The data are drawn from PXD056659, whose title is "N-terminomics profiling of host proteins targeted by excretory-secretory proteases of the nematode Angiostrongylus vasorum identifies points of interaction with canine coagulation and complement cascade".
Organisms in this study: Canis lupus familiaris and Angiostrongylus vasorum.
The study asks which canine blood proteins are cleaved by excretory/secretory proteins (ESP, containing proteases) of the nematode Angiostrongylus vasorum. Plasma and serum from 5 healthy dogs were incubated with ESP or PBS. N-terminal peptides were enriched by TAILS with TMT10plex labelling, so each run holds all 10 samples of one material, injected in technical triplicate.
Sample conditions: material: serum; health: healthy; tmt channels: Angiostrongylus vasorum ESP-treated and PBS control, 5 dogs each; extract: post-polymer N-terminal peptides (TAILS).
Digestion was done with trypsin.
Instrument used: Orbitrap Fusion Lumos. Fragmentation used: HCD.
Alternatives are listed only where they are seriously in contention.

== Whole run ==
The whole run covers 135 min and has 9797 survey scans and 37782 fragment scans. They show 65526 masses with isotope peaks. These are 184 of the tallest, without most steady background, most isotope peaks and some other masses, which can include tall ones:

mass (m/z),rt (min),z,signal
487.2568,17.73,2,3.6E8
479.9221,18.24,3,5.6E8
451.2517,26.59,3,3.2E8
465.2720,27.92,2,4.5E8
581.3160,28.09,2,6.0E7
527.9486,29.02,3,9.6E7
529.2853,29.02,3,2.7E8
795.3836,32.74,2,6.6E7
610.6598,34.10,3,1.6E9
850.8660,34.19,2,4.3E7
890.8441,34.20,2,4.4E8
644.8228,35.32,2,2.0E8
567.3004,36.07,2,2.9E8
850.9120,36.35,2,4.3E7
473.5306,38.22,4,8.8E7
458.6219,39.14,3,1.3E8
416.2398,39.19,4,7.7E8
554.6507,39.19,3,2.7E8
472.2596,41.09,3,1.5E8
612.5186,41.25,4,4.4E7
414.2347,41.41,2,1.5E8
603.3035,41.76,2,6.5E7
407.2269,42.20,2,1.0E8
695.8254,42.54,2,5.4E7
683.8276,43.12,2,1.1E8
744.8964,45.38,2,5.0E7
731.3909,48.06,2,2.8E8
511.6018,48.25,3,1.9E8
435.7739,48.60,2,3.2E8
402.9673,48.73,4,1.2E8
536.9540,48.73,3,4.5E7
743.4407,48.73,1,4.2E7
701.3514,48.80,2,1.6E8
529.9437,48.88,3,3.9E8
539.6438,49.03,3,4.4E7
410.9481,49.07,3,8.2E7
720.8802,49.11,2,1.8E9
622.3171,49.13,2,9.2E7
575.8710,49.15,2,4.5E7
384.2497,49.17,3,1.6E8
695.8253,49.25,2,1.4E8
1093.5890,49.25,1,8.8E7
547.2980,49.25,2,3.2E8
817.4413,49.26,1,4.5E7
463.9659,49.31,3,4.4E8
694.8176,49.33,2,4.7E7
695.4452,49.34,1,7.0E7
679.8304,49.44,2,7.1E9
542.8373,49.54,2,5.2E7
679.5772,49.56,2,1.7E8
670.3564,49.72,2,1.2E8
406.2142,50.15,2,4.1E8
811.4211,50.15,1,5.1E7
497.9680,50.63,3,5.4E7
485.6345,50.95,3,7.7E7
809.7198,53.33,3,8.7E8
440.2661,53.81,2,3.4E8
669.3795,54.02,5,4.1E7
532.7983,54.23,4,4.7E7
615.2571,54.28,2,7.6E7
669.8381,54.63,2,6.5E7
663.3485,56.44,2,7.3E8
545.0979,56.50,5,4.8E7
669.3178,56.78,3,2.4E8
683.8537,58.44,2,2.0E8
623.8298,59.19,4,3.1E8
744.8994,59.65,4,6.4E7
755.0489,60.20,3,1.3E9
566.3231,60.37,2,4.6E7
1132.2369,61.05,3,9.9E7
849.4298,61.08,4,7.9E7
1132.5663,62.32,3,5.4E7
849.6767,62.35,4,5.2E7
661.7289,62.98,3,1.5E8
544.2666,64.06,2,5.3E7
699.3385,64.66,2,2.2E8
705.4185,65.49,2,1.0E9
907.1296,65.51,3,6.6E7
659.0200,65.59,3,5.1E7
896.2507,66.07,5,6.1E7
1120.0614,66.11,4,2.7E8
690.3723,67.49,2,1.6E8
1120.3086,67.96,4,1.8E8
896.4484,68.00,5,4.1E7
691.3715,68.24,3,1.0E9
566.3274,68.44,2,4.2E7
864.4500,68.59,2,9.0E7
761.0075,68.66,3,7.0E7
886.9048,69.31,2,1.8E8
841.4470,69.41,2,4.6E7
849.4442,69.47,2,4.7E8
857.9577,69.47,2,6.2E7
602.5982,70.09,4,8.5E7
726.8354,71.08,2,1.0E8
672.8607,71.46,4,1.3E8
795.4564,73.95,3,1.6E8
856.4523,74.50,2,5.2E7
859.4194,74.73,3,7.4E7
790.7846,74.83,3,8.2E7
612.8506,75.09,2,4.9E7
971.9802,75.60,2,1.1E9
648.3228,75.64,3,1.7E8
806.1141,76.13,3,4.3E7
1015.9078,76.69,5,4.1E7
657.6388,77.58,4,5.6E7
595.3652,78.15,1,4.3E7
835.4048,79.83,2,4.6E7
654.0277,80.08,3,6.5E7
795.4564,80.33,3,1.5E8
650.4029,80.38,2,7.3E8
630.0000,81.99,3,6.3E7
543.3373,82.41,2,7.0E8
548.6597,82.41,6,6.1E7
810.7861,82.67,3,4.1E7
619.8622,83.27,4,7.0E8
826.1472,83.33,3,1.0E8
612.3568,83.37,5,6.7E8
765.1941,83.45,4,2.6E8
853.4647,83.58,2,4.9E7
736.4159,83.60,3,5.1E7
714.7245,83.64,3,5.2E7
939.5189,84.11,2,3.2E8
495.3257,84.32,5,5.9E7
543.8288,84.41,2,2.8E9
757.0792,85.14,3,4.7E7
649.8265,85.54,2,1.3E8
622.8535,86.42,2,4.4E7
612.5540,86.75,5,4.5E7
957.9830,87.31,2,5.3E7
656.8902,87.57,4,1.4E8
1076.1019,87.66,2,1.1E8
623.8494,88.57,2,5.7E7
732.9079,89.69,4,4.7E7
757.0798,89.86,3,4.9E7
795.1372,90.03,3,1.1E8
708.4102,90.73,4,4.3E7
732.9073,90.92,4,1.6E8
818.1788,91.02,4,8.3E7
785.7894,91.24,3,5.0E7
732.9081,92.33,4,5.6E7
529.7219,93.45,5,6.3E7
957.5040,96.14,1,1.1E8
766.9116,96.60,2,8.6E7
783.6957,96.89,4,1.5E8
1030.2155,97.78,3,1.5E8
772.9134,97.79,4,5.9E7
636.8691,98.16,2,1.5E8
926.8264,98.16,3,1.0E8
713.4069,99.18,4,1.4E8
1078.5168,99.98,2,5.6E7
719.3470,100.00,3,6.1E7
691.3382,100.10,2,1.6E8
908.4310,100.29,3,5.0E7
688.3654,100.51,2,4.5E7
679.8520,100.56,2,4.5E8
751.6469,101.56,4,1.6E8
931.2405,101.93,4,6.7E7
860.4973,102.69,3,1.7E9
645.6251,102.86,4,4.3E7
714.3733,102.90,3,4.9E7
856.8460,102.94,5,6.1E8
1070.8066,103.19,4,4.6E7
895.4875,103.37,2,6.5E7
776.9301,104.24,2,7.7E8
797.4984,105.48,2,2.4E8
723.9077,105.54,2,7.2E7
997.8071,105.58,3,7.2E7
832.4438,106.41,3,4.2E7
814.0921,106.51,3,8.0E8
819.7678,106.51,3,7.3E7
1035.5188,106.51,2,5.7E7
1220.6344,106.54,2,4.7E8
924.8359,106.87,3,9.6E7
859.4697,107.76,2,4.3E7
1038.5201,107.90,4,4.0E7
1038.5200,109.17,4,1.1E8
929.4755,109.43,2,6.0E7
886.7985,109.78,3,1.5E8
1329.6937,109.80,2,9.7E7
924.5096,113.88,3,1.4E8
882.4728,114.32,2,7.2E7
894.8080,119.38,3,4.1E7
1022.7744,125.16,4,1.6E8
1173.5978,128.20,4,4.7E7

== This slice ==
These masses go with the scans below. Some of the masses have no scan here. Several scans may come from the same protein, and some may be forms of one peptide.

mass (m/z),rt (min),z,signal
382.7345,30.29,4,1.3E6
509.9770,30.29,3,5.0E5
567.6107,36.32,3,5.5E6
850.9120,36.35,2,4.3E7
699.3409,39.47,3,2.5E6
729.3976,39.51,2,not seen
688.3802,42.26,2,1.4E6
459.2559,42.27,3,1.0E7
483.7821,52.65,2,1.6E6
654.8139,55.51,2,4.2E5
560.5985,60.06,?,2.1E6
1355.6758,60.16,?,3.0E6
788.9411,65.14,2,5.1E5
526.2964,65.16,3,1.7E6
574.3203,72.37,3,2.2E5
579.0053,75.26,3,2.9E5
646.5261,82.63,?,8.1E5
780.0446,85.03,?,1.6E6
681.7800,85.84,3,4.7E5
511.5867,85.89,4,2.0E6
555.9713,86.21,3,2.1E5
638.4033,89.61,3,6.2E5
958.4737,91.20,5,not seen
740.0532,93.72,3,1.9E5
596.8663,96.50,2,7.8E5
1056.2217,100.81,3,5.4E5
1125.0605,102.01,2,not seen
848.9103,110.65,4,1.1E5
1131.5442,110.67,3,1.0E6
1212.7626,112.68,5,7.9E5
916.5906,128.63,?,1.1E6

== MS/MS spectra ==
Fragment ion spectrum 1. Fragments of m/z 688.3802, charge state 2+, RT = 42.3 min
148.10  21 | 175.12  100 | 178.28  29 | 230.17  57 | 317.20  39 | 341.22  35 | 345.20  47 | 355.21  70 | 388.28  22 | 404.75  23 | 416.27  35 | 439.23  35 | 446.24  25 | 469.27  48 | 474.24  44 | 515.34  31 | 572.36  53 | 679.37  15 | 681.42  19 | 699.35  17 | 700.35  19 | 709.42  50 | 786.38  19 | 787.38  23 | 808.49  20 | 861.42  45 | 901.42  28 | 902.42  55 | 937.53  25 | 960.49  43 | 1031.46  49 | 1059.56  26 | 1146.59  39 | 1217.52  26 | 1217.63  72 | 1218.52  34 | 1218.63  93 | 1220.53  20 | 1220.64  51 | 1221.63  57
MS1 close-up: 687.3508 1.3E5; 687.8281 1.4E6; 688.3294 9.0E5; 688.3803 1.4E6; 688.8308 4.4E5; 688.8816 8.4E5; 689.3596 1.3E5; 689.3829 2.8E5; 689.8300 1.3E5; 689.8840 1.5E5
Fragment annotation:
175.12	y1
230.17	whole tag
317.20	b1
355.21	b5^2+
388.28	a2
404.75	b6^2+
416.27	b2
439.23	y3
469.27	b7^2+
515.34	b3
572.36	b4
679.37	precursor-H2O^2+
681.42	a5
709.42	b5
786.38	y6-H2O
808.49	b6
861.42	y7
937.53	b7
960.49	y8
1059.56	y9
Proposed sequence: [TMT6plex]-SVVGHVEYTR
P(correct): 99%
From: C4a anaphylatoxin (LOC481722, A0A8P0PB17, Canis lupus)

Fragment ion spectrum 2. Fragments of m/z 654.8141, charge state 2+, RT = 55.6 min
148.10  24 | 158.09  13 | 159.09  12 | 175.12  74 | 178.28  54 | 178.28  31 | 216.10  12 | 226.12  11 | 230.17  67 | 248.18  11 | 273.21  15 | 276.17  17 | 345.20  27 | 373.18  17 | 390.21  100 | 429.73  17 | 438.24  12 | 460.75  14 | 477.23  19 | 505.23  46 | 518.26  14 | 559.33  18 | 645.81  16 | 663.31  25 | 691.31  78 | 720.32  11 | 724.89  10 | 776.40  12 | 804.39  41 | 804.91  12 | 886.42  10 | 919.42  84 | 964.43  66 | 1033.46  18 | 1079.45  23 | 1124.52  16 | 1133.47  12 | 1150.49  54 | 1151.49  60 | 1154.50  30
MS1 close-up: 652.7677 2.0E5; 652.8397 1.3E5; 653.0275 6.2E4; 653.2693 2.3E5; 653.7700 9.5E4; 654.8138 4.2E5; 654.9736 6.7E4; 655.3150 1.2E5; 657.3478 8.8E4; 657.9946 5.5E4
Fragment annotation:
158.09	y1-NH3
159.09	imm W
175.12	y1
216.10	int. NT
230.17	whole tag
276.17	y2
345.20	b1
373.18	y3-NH3
390.21	y3
477.23	a2
505.23	b2
645.81	precursor-H2O^2+
663.31	a3
691.31	b3
776.40	a4
804.39	b4
919.42	b5
964.43	y7
1033.46	b6
Proposed sequence: [TMT6plex]-DC[Carbamidomethyl]WIDNTR
P(correct): 99%
From: Phosphatidylcholine-sterol acyltransferase (SLC12A4, A0A8C0SJ23, Canis lupus)

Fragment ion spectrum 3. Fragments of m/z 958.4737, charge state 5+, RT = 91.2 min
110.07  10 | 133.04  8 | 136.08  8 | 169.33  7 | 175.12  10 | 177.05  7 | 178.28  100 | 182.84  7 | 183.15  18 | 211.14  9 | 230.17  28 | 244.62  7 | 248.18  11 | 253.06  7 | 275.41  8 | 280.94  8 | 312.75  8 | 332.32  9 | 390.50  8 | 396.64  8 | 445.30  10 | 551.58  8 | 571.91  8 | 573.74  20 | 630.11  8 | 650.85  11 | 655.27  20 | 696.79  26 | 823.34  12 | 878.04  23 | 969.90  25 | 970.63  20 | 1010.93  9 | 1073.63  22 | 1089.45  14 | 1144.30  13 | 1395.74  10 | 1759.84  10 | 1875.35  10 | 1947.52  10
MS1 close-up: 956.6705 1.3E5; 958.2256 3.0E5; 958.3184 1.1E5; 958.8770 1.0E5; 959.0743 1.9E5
Fragment annotation:
110.07	imm H
133.04	imm C(cam)
136.08	imm Y
175.12	y1
230.17	whole tag
573.74	b7^2+
655.27	b8^2+
696.79	b9-H2O^2+
823.34	b4
878.04	y11^2+
969.90	b14^2+
970.63	y6
1010.93	b15-NH3^2+
1073.63	y14^2+
1089.45	b6
Proposed sequence: [TMT6plex]-SC[Carbamidomethyl]WC[Carbamidomethyl]HEGYTLQDDGVSC[Carbamidomethyl]M[Oxidation]PIVEYPC[Carbamidomethyl]GK[TMT6plex]IPVLEK[TMT6plex]R isolated at M+1
P(correct): 90%
From: Coagulation factor VII (F7, A0A8I3S489, Canis lupus)

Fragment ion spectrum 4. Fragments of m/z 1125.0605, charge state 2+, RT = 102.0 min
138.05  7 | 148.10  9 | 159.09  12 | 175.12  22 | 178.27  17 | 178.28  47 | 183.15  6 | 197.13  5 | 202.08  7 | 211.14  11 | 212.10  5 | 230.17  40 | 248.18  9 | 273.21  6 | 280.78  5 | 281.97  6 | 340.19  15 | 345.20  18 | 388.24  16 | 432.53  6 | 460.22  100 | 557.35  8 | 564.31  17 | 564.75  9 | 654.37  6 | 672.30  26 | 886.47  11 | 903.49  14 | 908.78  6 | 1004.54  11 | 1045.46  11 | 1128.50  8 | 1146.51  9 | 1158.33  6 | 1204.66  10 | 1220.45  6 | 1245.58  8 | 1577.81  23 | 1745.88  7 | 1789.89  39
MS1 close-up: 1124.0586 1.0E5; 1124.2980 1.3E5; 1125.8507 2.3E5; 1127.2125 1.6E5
Fragment annotation:
175.12	y1
183.15	int. PL-CO
211.14	int. PL
230.17	whole tag
340.19	int. PLE
345.20	b1
460.22	b2
564.31	y4
672.30	b4
886.47	y7-NH3
903.49	y7
1004.54	y8
1045.46	b8
1128.50	b9-H2O
1146.51	b9
1204.66	y10
1245.58	b10
1577.81	y14
1789.89	y16
Proposed sequence: [TMT6plex]-DDPDASSQTVTPLELFER
P(correct): 99%
From: C4a anaphylatoxin (LOC481722, A0A8P0PB17, Canis lupus)

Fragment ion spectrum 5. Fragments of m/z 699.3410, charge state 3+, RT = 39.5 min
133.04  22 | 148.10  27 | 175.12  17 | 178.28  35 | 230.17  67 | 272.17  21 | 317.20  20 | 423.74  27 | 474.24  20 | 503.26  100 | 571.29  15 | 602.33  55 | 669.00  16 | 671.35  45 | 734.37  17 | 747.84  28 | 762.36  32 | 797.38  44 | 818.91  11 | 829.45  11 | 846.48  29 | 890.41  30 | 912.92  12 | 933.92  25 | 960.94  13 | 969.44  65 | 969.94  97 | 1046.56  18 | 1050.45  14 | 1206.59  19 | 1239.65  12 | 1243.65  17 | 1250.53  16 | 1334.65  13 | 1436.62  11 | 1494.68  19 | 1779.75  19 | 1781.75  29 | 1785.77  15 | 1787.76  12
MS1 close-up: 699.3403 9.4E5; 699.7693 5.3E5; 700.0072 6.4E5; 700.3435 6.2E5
Fragment annotation:
133.04	imm C(cam)
175.12	y1
230.17	whole tag
272.17	y2
317.20	b1
423.74	y5^2+
503.26	b3
602.33	b4
734.37	a5
747.84	y10^2+
762.36	b5
797.38	y11^2+
829.45	y5-NH3
846.48	y5
890.41	b6
912.92	b12^2+
1046.56	y7
1050.45	b7
1206.59	y8
1250.53	b9
1334.65	y9
1494.68	y10
Proposed sequence: [TMT6plex]-SADVC[Carbamidomethyl]QC[Carbamidomethyl]AEGK[TMT6plex]C[Carbamidomethyl]PR
P(correct): 99%
From: C4a anaphylatoxin (LOC481722, A0A8P0PB17, Canis lupus)

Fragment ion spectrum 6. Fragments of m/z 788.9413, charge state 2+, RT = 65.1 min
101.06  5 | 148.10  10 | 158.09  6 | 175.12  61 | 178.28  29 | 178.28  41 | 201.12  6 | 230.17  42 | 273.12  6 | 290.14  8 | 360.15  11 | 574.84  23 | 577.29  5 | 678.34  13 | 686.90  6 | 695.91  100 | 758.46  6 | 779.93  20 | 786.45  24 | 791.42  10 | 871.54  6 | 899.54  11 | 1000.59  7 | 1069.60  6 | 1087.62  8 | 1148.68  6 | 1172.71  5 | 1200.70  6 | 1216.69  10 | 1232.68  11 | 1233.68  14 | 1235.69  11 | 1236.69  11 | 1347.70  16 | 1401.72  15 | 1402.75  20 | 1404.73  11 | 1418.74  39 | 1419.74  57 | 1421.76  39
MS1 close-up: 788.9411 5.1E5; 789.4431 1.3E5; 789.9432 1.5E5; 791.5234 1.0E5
Fragment annotation:
158.09	y1-NH3
175.12	y1
201.12	int. SL
230.17	whole tag
273.12	y2-NH3
290.14	y2
360.15	y3-NH3
574.84	y8^2+
577.29	y5
678.34	y6
686.90	y10-H2O^2+
695.91	y10^2+
758.46	a5
779.93	precursor-H2O^2+
786.45	b5
791.42	y7
871.54	a6
899.54	b6
1000.59	b7
1069.60	b8-H2O
1087.62	b8
1148.68	y8
1172.71	a9
1200.70	b9
1402.75	b11
Proposed sequence: ADLEK[TMT6plex]LTSLSDR
P(correct): 99%
From: C4a anaphylatoxin (LOC481722, A0A8P0PB17, Canis lupus)

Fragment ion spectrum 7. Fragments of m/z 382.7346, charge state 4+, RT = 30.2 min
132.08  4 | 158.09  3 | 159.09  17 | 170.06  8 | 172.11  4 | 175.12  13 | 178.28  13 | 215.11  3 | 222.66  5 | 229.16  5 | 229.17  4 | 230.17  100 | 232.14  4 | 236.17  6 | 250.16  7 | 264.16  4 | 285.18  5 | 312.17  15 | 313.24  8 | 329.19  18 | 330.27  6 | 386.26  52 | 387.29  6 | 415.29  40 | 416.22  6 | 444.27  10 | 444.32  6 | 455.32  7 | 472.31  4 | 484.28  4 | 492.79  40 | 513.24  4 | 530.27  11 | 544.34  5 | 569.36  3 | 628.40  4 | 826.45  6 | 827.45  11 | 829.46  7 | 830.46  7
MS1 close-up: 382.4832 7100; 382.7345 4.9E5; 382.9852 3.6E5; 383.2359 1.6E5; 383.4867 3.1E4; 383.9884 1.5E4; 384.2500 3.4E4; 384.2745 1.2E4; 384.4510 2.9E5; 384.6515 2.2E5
Fragment annotation:
158.09	y1-NH3
175.12	y1
215.11	y2-NH3
230.17	whole tag
232.14	y2
312.17	y3-NH3
329.19	y3
444.27	b5^2+
484.28	b6-NH3^2+
492.79	b6^2+
Proposed sequence: [TMT6plex]-GDK[TMT6plex]GAPGRPGR isolated at M+2
P(correct): 90%
From: Collectin-11 (A0A8C0NWL8, Canis lupus)

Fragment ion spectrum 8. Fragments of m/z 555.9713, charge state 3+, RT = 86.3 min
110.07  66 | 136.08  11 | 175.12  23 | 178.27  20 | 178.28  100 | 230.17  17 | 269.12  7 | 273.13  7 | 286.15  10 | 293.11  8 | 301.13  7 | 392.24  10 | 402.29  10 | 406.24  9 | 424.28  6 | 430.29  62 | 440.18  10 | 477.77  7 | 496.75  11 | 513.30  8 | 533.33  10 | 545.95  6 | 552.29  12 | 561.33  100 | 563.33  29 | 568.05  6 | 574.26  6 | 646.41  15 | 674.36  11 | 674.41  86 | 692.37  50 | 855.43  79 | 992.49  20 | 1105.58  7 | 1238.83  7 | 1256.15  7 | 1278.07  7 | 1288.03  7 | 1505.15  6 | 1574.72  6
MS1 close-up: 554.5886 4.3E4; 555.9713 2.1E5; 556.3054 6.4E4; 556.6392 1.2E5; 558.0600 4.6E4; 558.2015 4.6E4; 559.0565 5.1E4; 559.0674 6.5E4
Fragment annotation:
110.07	imm H
136.08	imm Y
175.12	y1
230.17	whole tag
273.13	int. HY-CO
286.15	y2-NH3
293.11	int. YE
301.13	int. HY
402.29	a2
406.24	b5^2+
430.29	b2
440.18	int. YEF
496.75	y7^2+
533.33	a3
552.29	b7^2+
561.33	b3
563.33	y4
646.41	a4
674.36	y5-H2O
674.41	b4
692.37	y5
855.43	y6
992.49	y7
1105.58	y8
Proposed sequence: [TMT6plex]-SLMLHYEFLQR
P(correct): 99%
From: Complement component C8 beta chain (C8B, A0A8C0LYP7, Canis lupus)

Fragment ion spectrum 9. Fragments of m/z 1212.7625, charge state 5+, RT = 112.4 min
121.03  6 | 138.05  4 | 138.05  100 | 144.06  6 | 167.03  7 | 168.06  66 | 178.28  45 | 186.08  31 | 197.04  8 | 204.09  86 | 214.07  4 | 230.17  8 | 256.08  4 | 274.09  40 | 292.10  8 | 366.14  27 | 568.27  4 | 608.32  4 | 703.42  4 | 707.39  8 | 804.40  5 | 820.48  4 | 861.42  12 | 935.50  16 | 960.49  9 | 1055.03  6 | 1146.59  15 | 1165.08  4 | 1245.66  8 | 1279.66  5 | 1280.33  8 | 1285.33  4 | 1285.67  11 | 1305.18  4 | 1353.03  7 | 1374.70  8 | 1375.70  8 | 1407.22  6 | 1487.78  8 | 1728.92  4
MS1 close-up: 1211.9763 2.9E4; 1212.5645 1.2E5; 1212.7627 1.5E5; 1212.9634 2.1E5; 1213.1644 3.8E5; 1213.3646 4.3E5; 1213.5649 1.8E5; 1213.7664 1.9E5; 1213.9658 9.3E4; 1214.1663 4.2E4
Fragment annotation:
138.05	HexNAc fragment oxonium
144.06	HexNAc fragment oxonium
168.06	HexNAc-2H2O oxonium
186.08	HexNAc-H2O oxonium
204.09	HexNAc oxonium
230.17	whole tag
274.09	NeuAc-H2O oxonium
292.10	NeuAc oxonium
366.14	HexHexNAc oxonium
568.27	y4
608.32	b3
703.42	b8^2+
707.39	b4
804.40	y6
820.48	b5
861.42	y7
935.50	b6
960.49	y8
1055.03	b14-NH3^2+
1146.59	y10
1245.66	y11
1285.33	Y0^3+
1285.67	Y0^3+ 13C
1305.18	b18^2+
1353.03	Y1^3+
1374.70	y12
1375.70	y12 13C
1487.78	y13
1728.92	y15
Proposed sequence: [TMT6plex]-TYNVLDLK[TMT6plex]N[Glycan:HexNAc4Hex5NeuAc2]TTC[Carbamidomethyl]EDLQIEVSVVGHVEYTR isolated at M+1
P(correct): 90%
From: C4a anaphylatoxin (LOC481722, A0A8P0PB17, Canis lupus)

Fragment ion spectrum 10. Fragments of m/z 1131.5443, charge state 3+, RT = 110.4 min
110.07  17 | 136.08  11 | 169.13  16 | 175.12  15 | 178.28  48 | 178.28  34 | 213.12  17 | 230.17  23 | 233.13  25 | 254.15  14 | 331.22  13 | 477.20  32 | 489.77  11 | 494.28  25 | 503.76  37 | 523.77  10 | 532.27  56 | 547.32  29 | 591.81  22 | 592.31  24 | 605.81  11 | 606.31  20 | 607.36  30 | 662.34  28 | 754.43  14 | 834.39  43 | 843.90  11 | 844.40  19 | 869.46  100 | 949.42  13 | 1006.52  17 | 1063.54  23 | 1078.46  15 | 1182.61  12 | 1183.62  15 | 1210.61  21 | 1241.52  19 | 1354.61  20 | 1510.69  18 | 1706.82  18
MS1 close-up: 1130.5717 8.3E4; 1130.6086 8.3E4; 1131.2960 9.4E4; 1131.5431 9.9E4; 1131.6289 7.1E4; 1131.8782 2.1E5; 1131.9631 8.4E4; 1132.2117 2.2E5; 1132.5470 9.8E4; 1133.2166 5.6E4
Fragment annotation:
110.07	imm H
136.08	imm Y
175.12	y1
230.17	whole tag
254.15	int. PVG
331.22	b1
477.20	int. PYTD
494.28	b2
503.76	b6^2+
532.27	b7^2+
547.32	y5
605.81	b8^2+
607.36	b3
662.34	y6
754.43	b4
834.39	y8
843.90	b12^2+
844.40	b12^2+ 13C
869.46	b5
949.42	y9
1006.52	b6
1063.54	b7
1078.46	y10
1182.61	a8
1183.62	a8 13C
1210.61	b8
1241.52	y11
1354.61	y12
1510.69	y14
1706.82	y16
Proposed sequence: [TMT6plex]-TYIFDHGFPYTDPVGVLYEDGDDTVATR
P(correct): 99%
From: Phosphatidylcholine-sterol acyltransferase (SLC12A4, A0A8C0SJ23, Canis lupus)

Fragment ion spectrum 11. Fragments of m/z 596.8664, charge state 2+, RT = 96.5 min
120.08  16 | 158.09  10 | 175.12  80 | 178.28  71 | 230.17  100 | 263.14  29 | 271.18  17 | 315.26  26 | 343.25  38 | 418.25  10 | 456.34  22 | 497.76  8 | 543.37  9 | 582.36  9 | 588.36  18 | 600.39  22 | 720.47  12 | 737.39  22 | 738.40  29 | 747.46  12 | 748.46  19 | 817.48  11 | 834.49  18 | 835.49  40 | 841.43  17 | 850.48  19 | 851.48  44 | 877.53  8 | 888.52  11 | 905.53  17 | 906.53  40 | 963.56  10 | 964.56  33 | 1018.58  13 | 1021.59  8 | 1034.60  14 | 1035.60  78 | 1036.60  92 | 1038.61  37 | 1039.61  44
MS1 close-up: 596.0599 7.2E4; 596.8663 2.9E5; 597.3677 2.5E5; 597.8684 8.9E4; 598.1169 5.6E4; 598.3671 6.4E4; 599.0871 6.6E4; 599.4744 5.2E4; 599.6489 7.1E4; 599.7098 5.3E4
Fragment annotation:
120.08	imm F
158.09	y1-NH3
175.12	y1
230.17	whole tag
271.18	y2-NH3
315.26	a1
343.25	b1
456.34	b2
543.37	b3
600.39	b4
737.39	y7
747.46	b5
834.49	b6
850.48	y8
877.53	a7
905.53	b7
Proposed sequence: [TMT6plex]-LLSGFSALR
P(correct): 99%
From: C4a anaphylatoxin (LOC481722, A0A8P0PB17, Canis lupus)

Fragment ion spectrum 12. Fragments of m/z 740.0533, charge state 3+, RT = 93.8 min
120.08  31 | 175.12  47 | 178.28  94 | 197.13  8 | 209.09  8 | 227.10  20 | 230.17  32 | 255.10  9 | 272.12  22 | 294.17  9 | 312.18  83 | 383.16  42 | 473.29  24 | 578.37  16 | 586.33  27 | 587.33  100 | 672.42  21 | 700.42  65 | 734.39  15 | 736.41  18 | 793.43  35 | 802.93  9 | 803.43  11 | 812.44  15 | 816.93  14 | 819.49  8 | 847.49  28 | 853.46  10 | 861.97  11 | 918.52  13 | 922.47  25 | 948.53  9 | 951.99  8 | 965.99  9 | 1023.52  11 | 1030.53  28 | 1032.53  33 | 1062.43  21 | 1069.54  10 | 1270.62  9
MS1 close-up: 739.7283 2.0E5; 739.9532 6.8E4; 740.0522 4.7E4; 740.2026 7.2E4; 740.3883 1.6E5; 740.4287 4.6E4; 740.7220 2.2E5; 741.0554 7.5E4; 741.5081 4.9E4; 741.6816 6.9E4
Fragment annotation:
120.08	imm F
175.12	y1
197.13	int. PV
230.17	whole tag
294.17	y2-H2O
312.18	y2
473.29	b3
587.33	b4
672.42	a5
700.42	b5
736.41	y6
793.43	y7
819.49	a6
847.49	b6
922.47	y8
948.53	b7
1069.54	y9
1270.62	y11
Proposed sequence: [TMT6plex]-SGVNLFTNSFEGPVLDHR
P(correct): 99%
From: Complement component C8 beta chain (C8B, A0A8C0LYP7, Canis lupus)

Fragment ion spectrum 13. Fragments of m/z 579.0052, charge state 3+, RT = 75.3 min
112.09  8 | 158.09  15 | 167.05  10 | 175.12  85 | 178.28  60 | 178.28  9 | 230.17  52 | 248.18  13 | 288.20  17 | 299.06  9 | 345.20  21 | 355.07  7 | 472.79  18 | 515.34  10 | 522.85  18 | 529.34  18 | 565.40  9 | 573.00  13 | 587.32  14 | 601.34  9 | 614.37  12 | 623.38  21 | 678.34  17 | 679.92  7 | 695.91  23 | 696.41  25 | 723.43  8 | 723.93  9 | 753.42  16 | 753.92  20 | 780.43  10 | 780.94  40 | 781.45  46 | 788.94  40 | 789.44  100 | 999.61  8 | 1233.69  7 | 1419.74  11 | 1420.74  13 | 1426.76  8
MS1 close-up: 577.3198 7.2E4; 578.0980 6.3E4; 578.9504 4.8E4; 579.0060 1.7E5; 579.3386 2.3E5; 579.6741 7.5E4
Against scan 6, the neutral mass is about 158.13 Da heavier. Shared peaks include scan 6's y1, y6 and y10^2+.
Fragment annotation:
112.09	imm R-NH3
158.09	y1-NH3
175.12	y1
230.17	whole tag
345.20	b1
472.79	b4^2+
529.34	b5^2+
573.00	precursor-H2O^3+
587.32	b3
614.37	b7-H2O^2+
623.38	b7^2+
678.34	y6
679.92	b8^2+
695.91	y10^2+
696.41	y10^2+ 13C
723.43	b9^2+
723.93	b9^2+ 13C
780.94	b10^2+
781.45	b10^2+ 13C
Proposed sequence: [TMT6plex]-DLEK[TMT6plex]LTSLSDR
P(correct): 99%
From: C4a anaphylatoxin (LOC481722, A0A8P0PB17, Canis lupus)

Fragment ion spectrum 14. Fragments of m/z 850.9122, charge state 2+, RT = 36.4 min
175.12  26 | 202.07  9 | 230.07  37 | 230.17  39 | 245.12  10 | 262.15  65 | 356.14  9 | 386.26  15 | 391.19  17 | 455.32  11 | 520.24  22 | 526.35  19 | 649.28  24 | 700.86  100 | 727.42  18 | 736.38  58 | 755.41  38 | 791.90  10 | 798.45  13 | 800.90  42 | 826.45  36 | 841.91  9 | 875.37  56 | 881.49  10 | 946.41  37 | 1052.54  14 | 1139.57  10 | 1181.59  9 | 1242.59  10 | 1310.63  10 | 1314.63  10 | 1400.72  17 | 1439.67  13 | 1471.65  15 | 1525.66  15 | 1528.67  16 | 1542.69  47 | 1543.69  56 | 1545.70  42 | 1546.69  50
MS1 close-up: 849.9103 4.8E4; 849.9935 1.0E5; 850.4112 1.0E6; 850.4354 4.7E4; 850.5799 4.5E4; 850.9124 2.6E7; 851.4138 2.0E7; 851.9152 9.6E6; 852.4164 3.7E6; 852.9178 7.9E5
Fragment annotation:
175.12	y1
230.17	whole tag
245.12	y2-NH3
262.15	y2
356.14	int. PEE
391.19	y3
520.24	y4
649.28	y5
727.42	a4
755.41	b4
798.45	a5
826.45	b5
841.91	precursor-H2O^2+
875.37	y7
946.41	y8
1052.54	b7
1181.59	b8
1310.63	b9
1439.67	b10
Proposed sequence: [TMT6plex]-EAPK[Succinyl]APEEEESR
P(correct): 90%
From: C4a anaphylatoxin (LOC481722, A0A8P0PB17, Canis lupus)

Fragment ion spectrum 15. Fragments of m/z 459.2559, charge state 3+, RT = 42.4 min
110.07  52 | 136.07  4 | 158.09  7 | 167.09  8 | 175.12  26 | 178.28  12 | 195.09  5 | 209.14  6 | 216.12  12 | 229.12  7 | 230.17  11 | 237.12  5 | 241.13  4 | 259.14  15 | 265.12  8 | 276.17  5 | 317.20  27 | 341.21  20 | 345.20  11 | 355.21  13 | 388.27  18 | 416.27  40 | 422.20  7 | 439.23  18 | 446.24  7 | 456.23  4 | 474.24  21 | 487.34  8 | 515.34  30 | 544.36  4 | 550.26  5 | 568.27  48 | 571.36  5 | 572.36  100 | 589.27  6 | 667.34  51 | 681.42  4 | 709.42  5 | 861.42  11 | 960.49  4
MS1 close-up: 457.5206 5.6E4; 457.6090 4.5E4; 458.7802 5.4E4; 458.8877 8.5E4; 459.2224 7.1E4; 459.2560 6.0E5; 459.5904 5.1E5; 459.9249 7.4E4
The same neutral mass as scan 1, at another charge and at about the same time. The peaks in common include that scan's b3, b4, b5, b5^2+, y1, y3, y7 and y8.
Fragment annotation:
110.07	imm H
136.07	imm Y
158.09	y1-NH3
167.09	int. GH-CO
175.12	y1
195.09	int. GH
229.12	int. VE
230.17	whole tag
237.12	int. YT-CO
259.14	y2-NH3
265.12	int. YT
276.17	y2
317.20	b1
355.21	b5^2+
388.27	a2
416.27	b2
422.20	y3-NH3
439.23	y3
487.34	a3
515.34	b3
544.36	a4
550.26	y4-H2O
568.27	y4
572.36	b4
667.34	y5
681.42	a5
709.42	b5
861.42	y7
960.49	y8
Proposed sequence: [TMT6plex]-SVVGHVEYTR
P(correct): 99%
From: C4a anaphylatoxin (LOC481722, A0A8P0PB17, Canis lupus)

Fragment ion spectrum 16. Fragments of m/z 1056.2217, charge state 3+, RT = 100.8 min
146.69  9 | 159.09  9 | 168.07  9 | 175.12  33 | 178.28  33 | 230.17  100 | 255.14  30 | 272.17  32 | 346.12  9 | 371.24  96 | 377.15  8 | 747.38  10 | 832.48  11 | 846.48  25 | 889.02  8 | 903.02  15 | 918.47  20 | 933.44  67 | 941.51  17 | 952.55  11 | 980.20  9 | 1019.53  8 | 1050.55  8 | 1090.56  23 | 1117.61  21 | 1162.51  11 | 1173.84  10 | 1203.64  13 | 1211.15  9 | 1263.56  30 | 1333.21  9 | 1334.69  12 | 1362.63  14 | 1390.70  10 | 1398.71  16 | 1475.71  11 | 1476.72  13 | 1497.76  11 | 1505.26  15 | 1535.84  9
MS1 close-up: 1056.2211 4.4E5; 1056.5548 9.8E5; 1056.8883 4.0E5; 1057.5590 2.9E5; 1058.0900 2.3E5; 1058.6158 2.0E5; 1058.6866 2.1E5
Fragment annotation:
175.12	y1
230.17	whole tag
255.14	y2-NH3
272.17	y2
346.12	b3
371.24	y3
377.15	int. NFD
747.38	y6
846.48	b11^2+
903.02	b12^2+
918.47	b6
933.44	y8
952.55	b13^2+
1019.53	b7
1050.55	precursor-NH3^3+
1090.56	b8
1117.61	b16^2+
1162.51	y10
1203.64	b9
1263.56	y11
1334.69	b10
1362.63	y12
1398.71	b21^2+
1475.71	y13
1476.72	y13 13C
Proposed sequence: [Acetyl]-STDSQK[TMT6plex]TAIMK[TMT6plex]LVTNDGENFDVPR
P(correct): 99%
From: Skp1-related protein (A0A0K0D2W8, Angiostrongylus cantonensis)

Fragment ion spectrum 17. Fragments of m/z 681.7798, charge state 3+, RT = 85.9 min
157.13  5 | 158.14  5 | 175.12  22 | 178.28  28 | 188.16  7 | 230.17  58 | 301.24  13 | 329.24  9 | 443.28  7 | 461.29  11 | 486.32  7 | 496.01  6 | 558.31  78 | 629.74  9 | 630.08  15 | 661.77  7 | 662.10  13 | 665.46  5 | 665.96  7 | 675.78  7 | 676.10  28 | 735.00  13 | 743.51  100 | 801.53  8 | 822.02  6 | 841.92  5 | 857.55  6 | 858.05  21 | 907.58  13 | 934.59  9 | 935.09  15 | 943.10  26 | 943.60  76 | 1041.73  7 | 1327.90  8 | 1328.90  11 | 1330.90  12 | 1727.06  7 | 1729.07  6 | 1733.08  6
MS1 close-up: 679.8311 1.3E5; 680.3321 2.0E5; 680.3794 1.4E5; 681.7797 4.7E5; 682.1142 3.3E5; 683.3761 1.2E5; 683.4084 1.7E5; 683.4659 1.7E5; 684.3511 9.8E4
Fragment annotation:
175.12	y1
230.17	whole tag
301.24	a1
329.24	b1
443.28	b3
558.31	b4
675.78	precursor-H2O^3+
676.10	precursor-NH3^3+
735.00	y9-NH3^2+
743.51	y9^2+
822.02	b10^2+
858.05	y12^2+
1041.73	y7
Proposed sequence: [TMT6plex]-VGGN[Deamidated]SK[TMT6plex]GILK[TMT6plex]ILR
P(correct): 99%
From: C4a anaphylatoxin (LOC481722, A0A8P0PB17, Canis lupus)

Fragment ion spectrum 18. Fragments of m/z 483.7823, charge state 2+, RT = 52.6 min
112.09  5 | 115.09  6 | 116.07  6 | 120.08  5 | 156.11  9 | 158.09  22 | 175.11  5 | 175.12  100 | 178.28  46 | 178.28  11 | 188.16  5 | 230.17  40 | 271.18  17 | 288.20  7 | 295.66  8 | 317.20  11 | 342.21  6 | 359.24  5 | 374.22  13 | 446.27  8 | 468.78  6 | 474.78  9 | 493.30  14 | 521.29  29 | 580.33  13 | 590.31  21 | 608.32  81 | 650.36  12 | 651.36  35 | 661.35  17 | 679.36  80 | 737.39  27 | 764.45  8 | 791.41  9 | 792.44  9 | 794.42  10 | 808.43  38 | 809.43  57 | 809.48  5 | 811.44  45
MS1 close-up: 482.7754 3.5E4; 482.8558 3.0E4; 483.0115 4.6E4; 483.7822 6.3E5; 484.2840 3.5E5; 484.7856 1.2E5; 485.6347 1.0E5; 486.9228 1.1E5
Compared with scan 11, this peptide measures about 226.17 Da lighter. Shared peaks include that scan's y1. Moved by the same mass: that scan's b3 to 317.20 (b1 here), b4 to 374.22 (b2 here), b5 to 521.29 (b3 here), b6 to 608.32 (b4 here), b7 to 679.36 (b5 here).
Fragment annotation:
112.09	imm R-NH3
120.08	imm F
158.09	y1-NH3
175.12	y1
230.17	whole tag
271.18	y2-NH3
288.20	y2
317.20	b1
342.21	y3-NH3
359.24	y3
374.22	b2
446.27	y4
474.78	precursor-H2O^2+
493.30	a3
521.29	b3
580.33	a4
590.31	b4-H2O
608.32	b4
650.36	y6
651.36	a5
661.35	b5-H2O
679.36	b5
764.45	a6
792.44	b6
Proposed sequence: [TMT6plex]-SGFSALR
P(correct): 99%
From: C4a anaphylatoxin (LOC481722, A0A8P0PB17, Canis lupus)

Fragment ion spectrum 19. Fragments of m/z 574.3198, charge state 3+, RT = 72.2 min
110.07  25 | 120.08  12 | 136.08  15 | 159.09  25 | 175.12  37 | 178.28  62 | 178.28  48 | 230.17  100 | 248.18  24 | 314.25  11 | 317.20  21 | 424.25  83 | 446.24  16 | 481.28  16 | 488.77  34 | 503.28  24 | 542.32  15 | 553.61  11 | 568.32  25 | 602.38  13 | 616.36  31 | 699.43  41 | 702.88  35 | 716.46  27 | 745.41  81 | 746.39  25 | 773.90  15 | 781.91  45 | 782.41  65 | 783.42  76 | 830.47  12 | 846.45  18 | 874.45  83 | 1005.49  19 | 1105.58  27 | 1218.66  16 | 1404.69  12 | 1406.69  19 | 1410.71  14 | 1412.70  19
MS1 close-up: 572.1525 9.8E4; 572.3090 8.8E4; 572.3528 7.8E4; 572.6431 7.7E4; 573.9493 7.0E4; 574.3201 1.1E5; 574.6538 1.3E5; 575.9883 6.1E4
Fragment annotation:
159.09	imm W
175.12	y1
230.17	whole tag
317.20	b1
424.25	y5^2+
488.77	y6^2+
503.28	b2
568.32	precursor-H2O^3+
602.38	y3-NH3
616.36	b3
699.43	y4-NH3
702.88	y9^2+
716.46	y4
745.41	b4
830.47	y5-NH3
846.45	a5
874.45	b5
1005.49	b6
1105.58	y7
1218.66	y8
Proposed sequence: [TMT6plex]-SWIEEMPSK[TMT6plex]R
P(correct): 99%
From: C4a anaphylatoxin (LOC481722, A0A8P0PB17, Canis lupus)

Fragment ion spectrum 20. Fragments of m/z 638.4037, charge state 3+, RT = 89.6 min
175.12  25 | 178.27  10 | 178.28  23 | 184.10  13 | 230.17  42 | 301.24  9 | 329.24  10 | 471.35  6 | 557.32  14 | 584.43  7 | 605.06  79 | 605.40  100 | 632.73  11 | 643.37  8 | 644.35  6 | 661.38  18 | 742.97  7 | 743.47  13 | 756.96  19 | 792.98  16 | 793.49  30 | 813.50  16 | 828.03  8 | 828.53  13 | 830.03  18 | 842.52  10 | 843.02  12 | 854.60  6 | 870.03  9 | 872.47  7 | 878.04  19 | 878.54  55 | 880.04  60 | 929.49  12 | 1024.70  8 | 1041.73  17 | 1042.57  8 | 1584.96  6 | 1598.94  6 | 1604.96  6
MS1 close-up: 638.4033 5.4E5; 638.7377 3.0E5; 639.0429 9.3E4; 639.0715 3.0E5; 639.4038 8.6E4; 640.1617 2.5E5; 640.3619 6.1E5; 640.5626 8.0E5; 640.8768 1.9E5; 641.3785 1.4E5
Compared with scan 17, this peptide measures about 130.13 Da lighter. The peaks in common include scan 17's b1, y1 and y7. Shifted by that mass, divided by the ion's charge: that scan's b10^2+ to 756.96, y12^2+ to 792.98.
Fragment annotation:
175.12	y1
230.17	whole tag
301.24	a1
329.24	b1
557.32	b4
584.43	int. ILK[TMT6plex]
632.73	precursor-NH3^3+
644.35	b5
756.96	b10^2+
792.98	y12^2+
793.49	y12^2+ 13C
813.50	b11^2+
854.60	y5-NH3
872.47	b6
929.49	b7
1024.70	y7-NH3
1041.73	y7
1042.57	b8
1584.96	y12
Proposed sequence: [TMT6plex]-VGGNSK[Succinyl]GILK[TMT6plex]ILR
P(correct): 90%
From: C4a anaphylatoxin (LOC481722, A0A8P0PB17, Canis lupus)

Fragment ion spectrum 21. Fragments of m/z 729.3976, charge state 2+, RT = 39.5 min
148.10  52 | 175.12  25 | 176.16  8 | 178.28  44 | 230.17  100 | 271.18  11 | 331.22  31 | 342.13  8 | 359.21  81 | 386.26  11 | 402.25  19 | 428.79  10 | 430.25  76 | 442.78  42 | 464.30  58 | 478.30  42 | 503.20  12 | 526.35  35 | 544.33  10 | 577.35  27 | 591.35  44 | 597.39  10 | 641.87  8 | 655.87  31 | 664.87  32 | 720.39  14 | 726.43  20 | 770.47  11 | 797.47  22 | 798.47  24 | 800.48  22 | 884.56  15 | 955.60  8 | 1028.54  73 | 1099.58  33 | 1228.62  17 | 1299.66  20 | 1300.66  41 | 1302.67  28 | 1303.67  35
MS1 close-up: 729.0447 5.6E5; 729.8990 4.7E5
Fragment annotation:
230.17	whole tag
331.22	a1
359.21	b1
402.25	a2
430.25	b2
442.78	b4^2+
478.30	b5^2+
503.20	y4
526.35	int. APK[TMT6plex]
591.35	b7^2+
597.39	int. APK[TMT6plex]A
655.87	b8^2+
720.39	precursor-H2O^2+
884.56	b4
955.60	b5
1028.54	y7
1099.58	y8
Proposed sequence: [TMT6plex]-EAPK[TMT6plex]APEEE
P(correct): 99%
From: C4a anaphylatoxin (LOC481722, A0A8P0PB17, Canis lupus)

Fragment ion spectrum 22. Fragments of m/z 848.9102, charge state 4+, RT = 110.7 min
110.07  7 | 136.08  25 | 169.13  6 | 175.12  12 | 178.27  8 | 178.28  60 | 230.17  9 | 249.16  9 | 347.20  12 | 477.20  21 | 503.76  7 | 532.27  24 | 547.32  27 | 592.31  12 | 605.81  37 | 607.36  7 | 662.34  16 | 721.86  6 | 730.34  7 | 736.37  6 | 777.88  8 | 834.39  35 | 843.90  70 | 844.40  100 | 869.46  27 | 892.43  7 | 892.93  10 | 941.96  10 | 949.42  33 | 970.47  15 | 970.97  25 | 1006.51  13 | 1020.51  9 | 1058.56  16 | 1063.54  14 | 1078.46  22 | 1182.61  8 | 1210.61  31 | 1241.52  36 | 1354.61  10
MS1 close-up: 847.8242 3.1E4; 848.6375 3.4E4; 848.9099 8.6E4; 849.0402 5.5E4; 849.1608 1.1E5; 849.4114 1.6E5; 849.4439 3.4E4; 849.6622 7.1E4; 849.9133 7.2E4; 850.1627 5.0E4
The same neutral mass as scan 10, at another charge and at about the same time. Shared peaks include that scan's y1, y5, y6, y8, y9, y10, y11 and y12.
Fragment annotation:
110.07	imm H
136.08	imm Y
175.12	y1
230.17	whole tag
347.20	y3
477.20	int. PYTD
503.76	b6^2+
532.27	b7^2+
547.32	y5
605.81	b8^2+
607.36	b3
662.34	y6
834.39	y8
843.90	b12^2+
844.40	precursor-H2O^4+
869.46	b5
892.43	b13^2+
892.93	b13^2+ 13C
941.96	b14^2+
949.42	y9
970.47	b15^2+
970.97	b15^2+ 13C
1006.51	b6
1063.54	b7
1078.46	y10
1182.61	a8
1210.61	b8
1241.52	y11
1354.61	y12
Proposed sequence: [TMT6plex]-TYIFDHGFPYTDPVGVLYEDGDDTVATR
P(correct): 99%
From: Phosphatidylcholine-sterol acyltransferase (SLC12A4, A0A8C0SJ23, Canis lupus)

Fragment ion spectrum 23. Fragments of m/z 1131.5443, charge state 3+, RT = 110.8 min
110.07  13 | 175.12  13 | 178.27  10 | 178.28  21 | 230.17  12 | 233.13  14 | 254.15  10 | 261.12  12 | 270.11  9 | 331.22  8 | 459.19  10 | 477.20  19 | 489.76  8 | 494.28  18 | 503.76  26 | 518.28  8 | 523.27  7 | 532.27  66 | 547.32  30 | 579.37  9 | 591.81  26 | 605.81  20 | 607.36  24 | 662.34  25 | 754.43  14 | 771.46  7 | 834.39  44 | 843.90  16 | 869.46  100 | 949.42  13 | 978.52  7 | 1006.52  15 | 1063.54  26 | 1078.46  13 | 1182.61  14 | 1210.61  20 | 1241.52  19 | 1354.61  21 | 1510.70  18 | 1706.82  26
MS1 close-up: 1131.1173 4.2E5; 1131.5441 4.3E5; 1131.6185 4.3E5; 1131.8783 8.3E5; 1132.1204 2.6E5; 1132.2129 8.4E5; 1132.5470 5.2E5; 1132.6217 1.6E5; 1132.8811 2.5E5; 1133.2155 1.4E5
The same precursor as scan 10 and at about the same time. The peaks in common include that scan's y6, y8, y9, y10, y11, y12, y14 and y16.
Fragment annotation:
110.07	imm H
175.12	y1
230.17	whole tag
233.13	int. PY-CO
254.15	int. PVG
261.12	int. PY
331.22	b1
477.20	int. PYTD
494.28	b2
503.76	b6^2+
523.27	b7-H2O^2+
532.27	b7^2+
547.32	y5
579.37	a3
605.81	b8^2+
607.36	b3
662.34	y6
754.43	b4
834.39	y8
843.90	b12^2+
869.46	b5
949.42	y9
978.52	a6
1006.52	b6
1063.54	b7
1078.46	y10
1182.61	a8
1210.61	b8
1241.52	y11
1354.61	y12
1510.70	y14
1706.82	y16
Proposed sequence: [TMT6plex]-TYIFDHGFPYTDPVGVLYEDGDDTVATR
P(correct): 99%
From: Phosphatidylcholine-sterol acyltransferase (SLC12A4, A0A8C0SJ23, Canis lupus)

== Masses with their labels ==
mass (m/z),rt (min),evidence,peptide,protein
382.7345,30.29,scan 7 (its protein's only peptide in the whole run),[TMT6plex]-GDK[TMT6plex]GAPGRPGR isolated at M+2,Collectin-11 (A0A8C0NWL8) (rests on one peptide)
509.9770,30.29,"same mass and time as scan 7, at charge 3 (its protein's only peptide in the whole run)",[TMT6plex]-GDK[TMT6plex]GAPGRPGR isolated at M+2,Collectin-11 (A0A8C0NWL8) (rests on one peptide)
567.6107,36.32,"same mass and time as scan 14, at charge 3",[TMT6plex]-EAPK[Succinyl]APEEEESR,C4a anaphylatoxin (A0A8P0PB17)
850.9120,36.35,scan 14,[TMT6plex]-EAPK[Succinyl]APEEEESR,C4a anaphylatoxin (A0A8P0PB17)
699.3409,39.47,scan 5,[TMT6plex]-SADVC[Carbamidomethyl]QC[Carbamidomethyl]AEGK[TMT6plex]C[Carbamidomethyl]PR,C4a anaphylatoxin (A0A8P0PB17)
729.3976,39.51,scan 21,[TMT6plex]-EAPK[TMT6plex]APEEE,C4a anaphylatoxin (A0A8P0PB17)
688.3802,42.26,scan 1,[TMT6plex]-SVVGHVEYTR,C4a anaphylatoxin (A0A8P0PB17)
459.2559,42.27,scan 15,[TMT6plex]-SVVGHVEYTR,C4a anaphylatoxin (A0A8P0PB17)
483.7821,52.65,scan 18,[TMT6plex]-SGFSALR,C4a anaphylatoxin (A0A8P0PB17)
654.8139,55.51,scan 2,[TMT6plex]-DC[Carbamidomethyl]WIDNTR,SLC12A4
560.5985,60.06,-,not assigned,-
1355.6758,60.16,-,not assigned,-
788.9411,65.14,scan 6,ADLEK[TMT6plex]LTSLSDR,C4a anaphylatoxin (A0A8P0PB17)
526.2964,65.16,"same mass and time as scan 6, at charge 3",ADLEK[TMT6plex]LTSLSDR,C4a anaphylatoxin (A0A8P0PB17)
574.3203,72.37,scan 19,[TMT6plex]-SWIEEMPSK[TMT6plex]R,C4a anaphylatoxin (A0A8P0PB17)
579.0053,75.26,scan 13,[TMT6plex]-DLEK[TMT6plex]LTSLSDR,C4a anaphylatoxin (A0A8P0PB17)
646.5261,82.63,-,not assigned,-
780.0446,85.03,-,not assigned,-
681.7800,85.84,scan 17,[TMT6plex]-VGGN[Deamidated]SK[TMT6plex]GILK[TMT6plex]ILR,C4a anaphylatoxin (A0A8P0PB17)
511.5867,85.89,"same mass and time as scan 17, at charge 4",[TMT6plex]-VGGN[Deamidated]SK[TMT6plex]GILK[TMT6plex]ILR,C4a anaphylatoxin (A0A8P0PB17)
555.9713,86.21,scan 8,[TMT6plex]-SLMLHYEFLQR,C8B
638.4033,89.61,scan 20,[TMT6plex]-VGGNSK[Succinyl]GILK[TMT6plex]ILR,C4a anaphylatoxin (A0A8P0PB17)
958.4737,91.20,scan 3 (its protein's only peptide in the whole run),[TMT6plex]-SC[Carbamidomethyl]WC[Carbamidomethyl]HEGYTLQDDGVSC[Carbamidomethyl]M[Oxidation]PIVEYPC[Carbamidomethyl]GK[TMT6plex]IPVLEK[TMT6plex]R isolated at M+1,Coagulation factor VII (A0A8I3S489) (rests on one peptide)
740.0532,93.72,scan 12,[TMT6plex]-SGVNLFTNSFEGPVLDHR,C8B
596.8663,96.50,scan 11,[TMT6plex]-LLSGFSALR,C4a anaphylatoxin (A0A8P0PB17)
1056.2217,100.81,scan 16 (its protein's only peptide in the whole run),[Acetyl]-STDSQK[TMT6plex]TAIMK[TMT6plex]LVTNDGENFDVPR,Skp1-related protein (A0A0K0D2W8) (rests on one peptide)
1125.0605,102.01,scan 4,[TMT6plex]-DDPDASSQTVTPLELFER,C4a anaphylatoxin (A0A8P0PB17)
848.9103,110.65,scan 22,[TMT6plex]-TYIFDHGFPYTDPVGVLYEDGDDTVATR,SLC12A4
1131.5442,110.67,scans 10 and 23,[TMT6plex]-TYIFDHGFPYTDPVGVLYEDGDDTVATR,SLC12A4
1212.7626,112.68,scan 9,[TMT6plex]-TYNVLDLK[TMT6plex]N[Glycan:HexNAc4Hex5NeuAc2]TTC[Carbamidomethyl]EDLQIEVSVVGHVEYTR isolated at M+1,C4a anaphylatoxin (A0A8P0PB17)
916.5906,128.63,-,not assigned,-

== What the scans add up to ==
- Scans 1, 4, 5, 6, 9, 11, 13, 14, 15, 17, 18, 19, 20 and 21: 12 peptides of C4a anaphylatoxin (LOC481722, A0A8P0PB17, Canis lupus). These scans cover residues 1524-1565, 1583-1600, 1608-1619, 1644-1664, 1738-1751 and 1861-1870 of its 1898 residues.
- Scans 2, 10, 22 and 23: 2 peptides of Phosphatidylcholine-sterol acyltransferase (SLC12A4, A0A8C0SJ23, Canis lupus). These scans cover residues 1155-1162 and 1406-1433 of its 1498 residues.
- Scans 8 and 12: 2 peptides of Complement component C8 beta chain (C8B, A0A8C0LYP7, Canis lupus). These scans cover residues 177-194 and 310-320 of its 590 residues.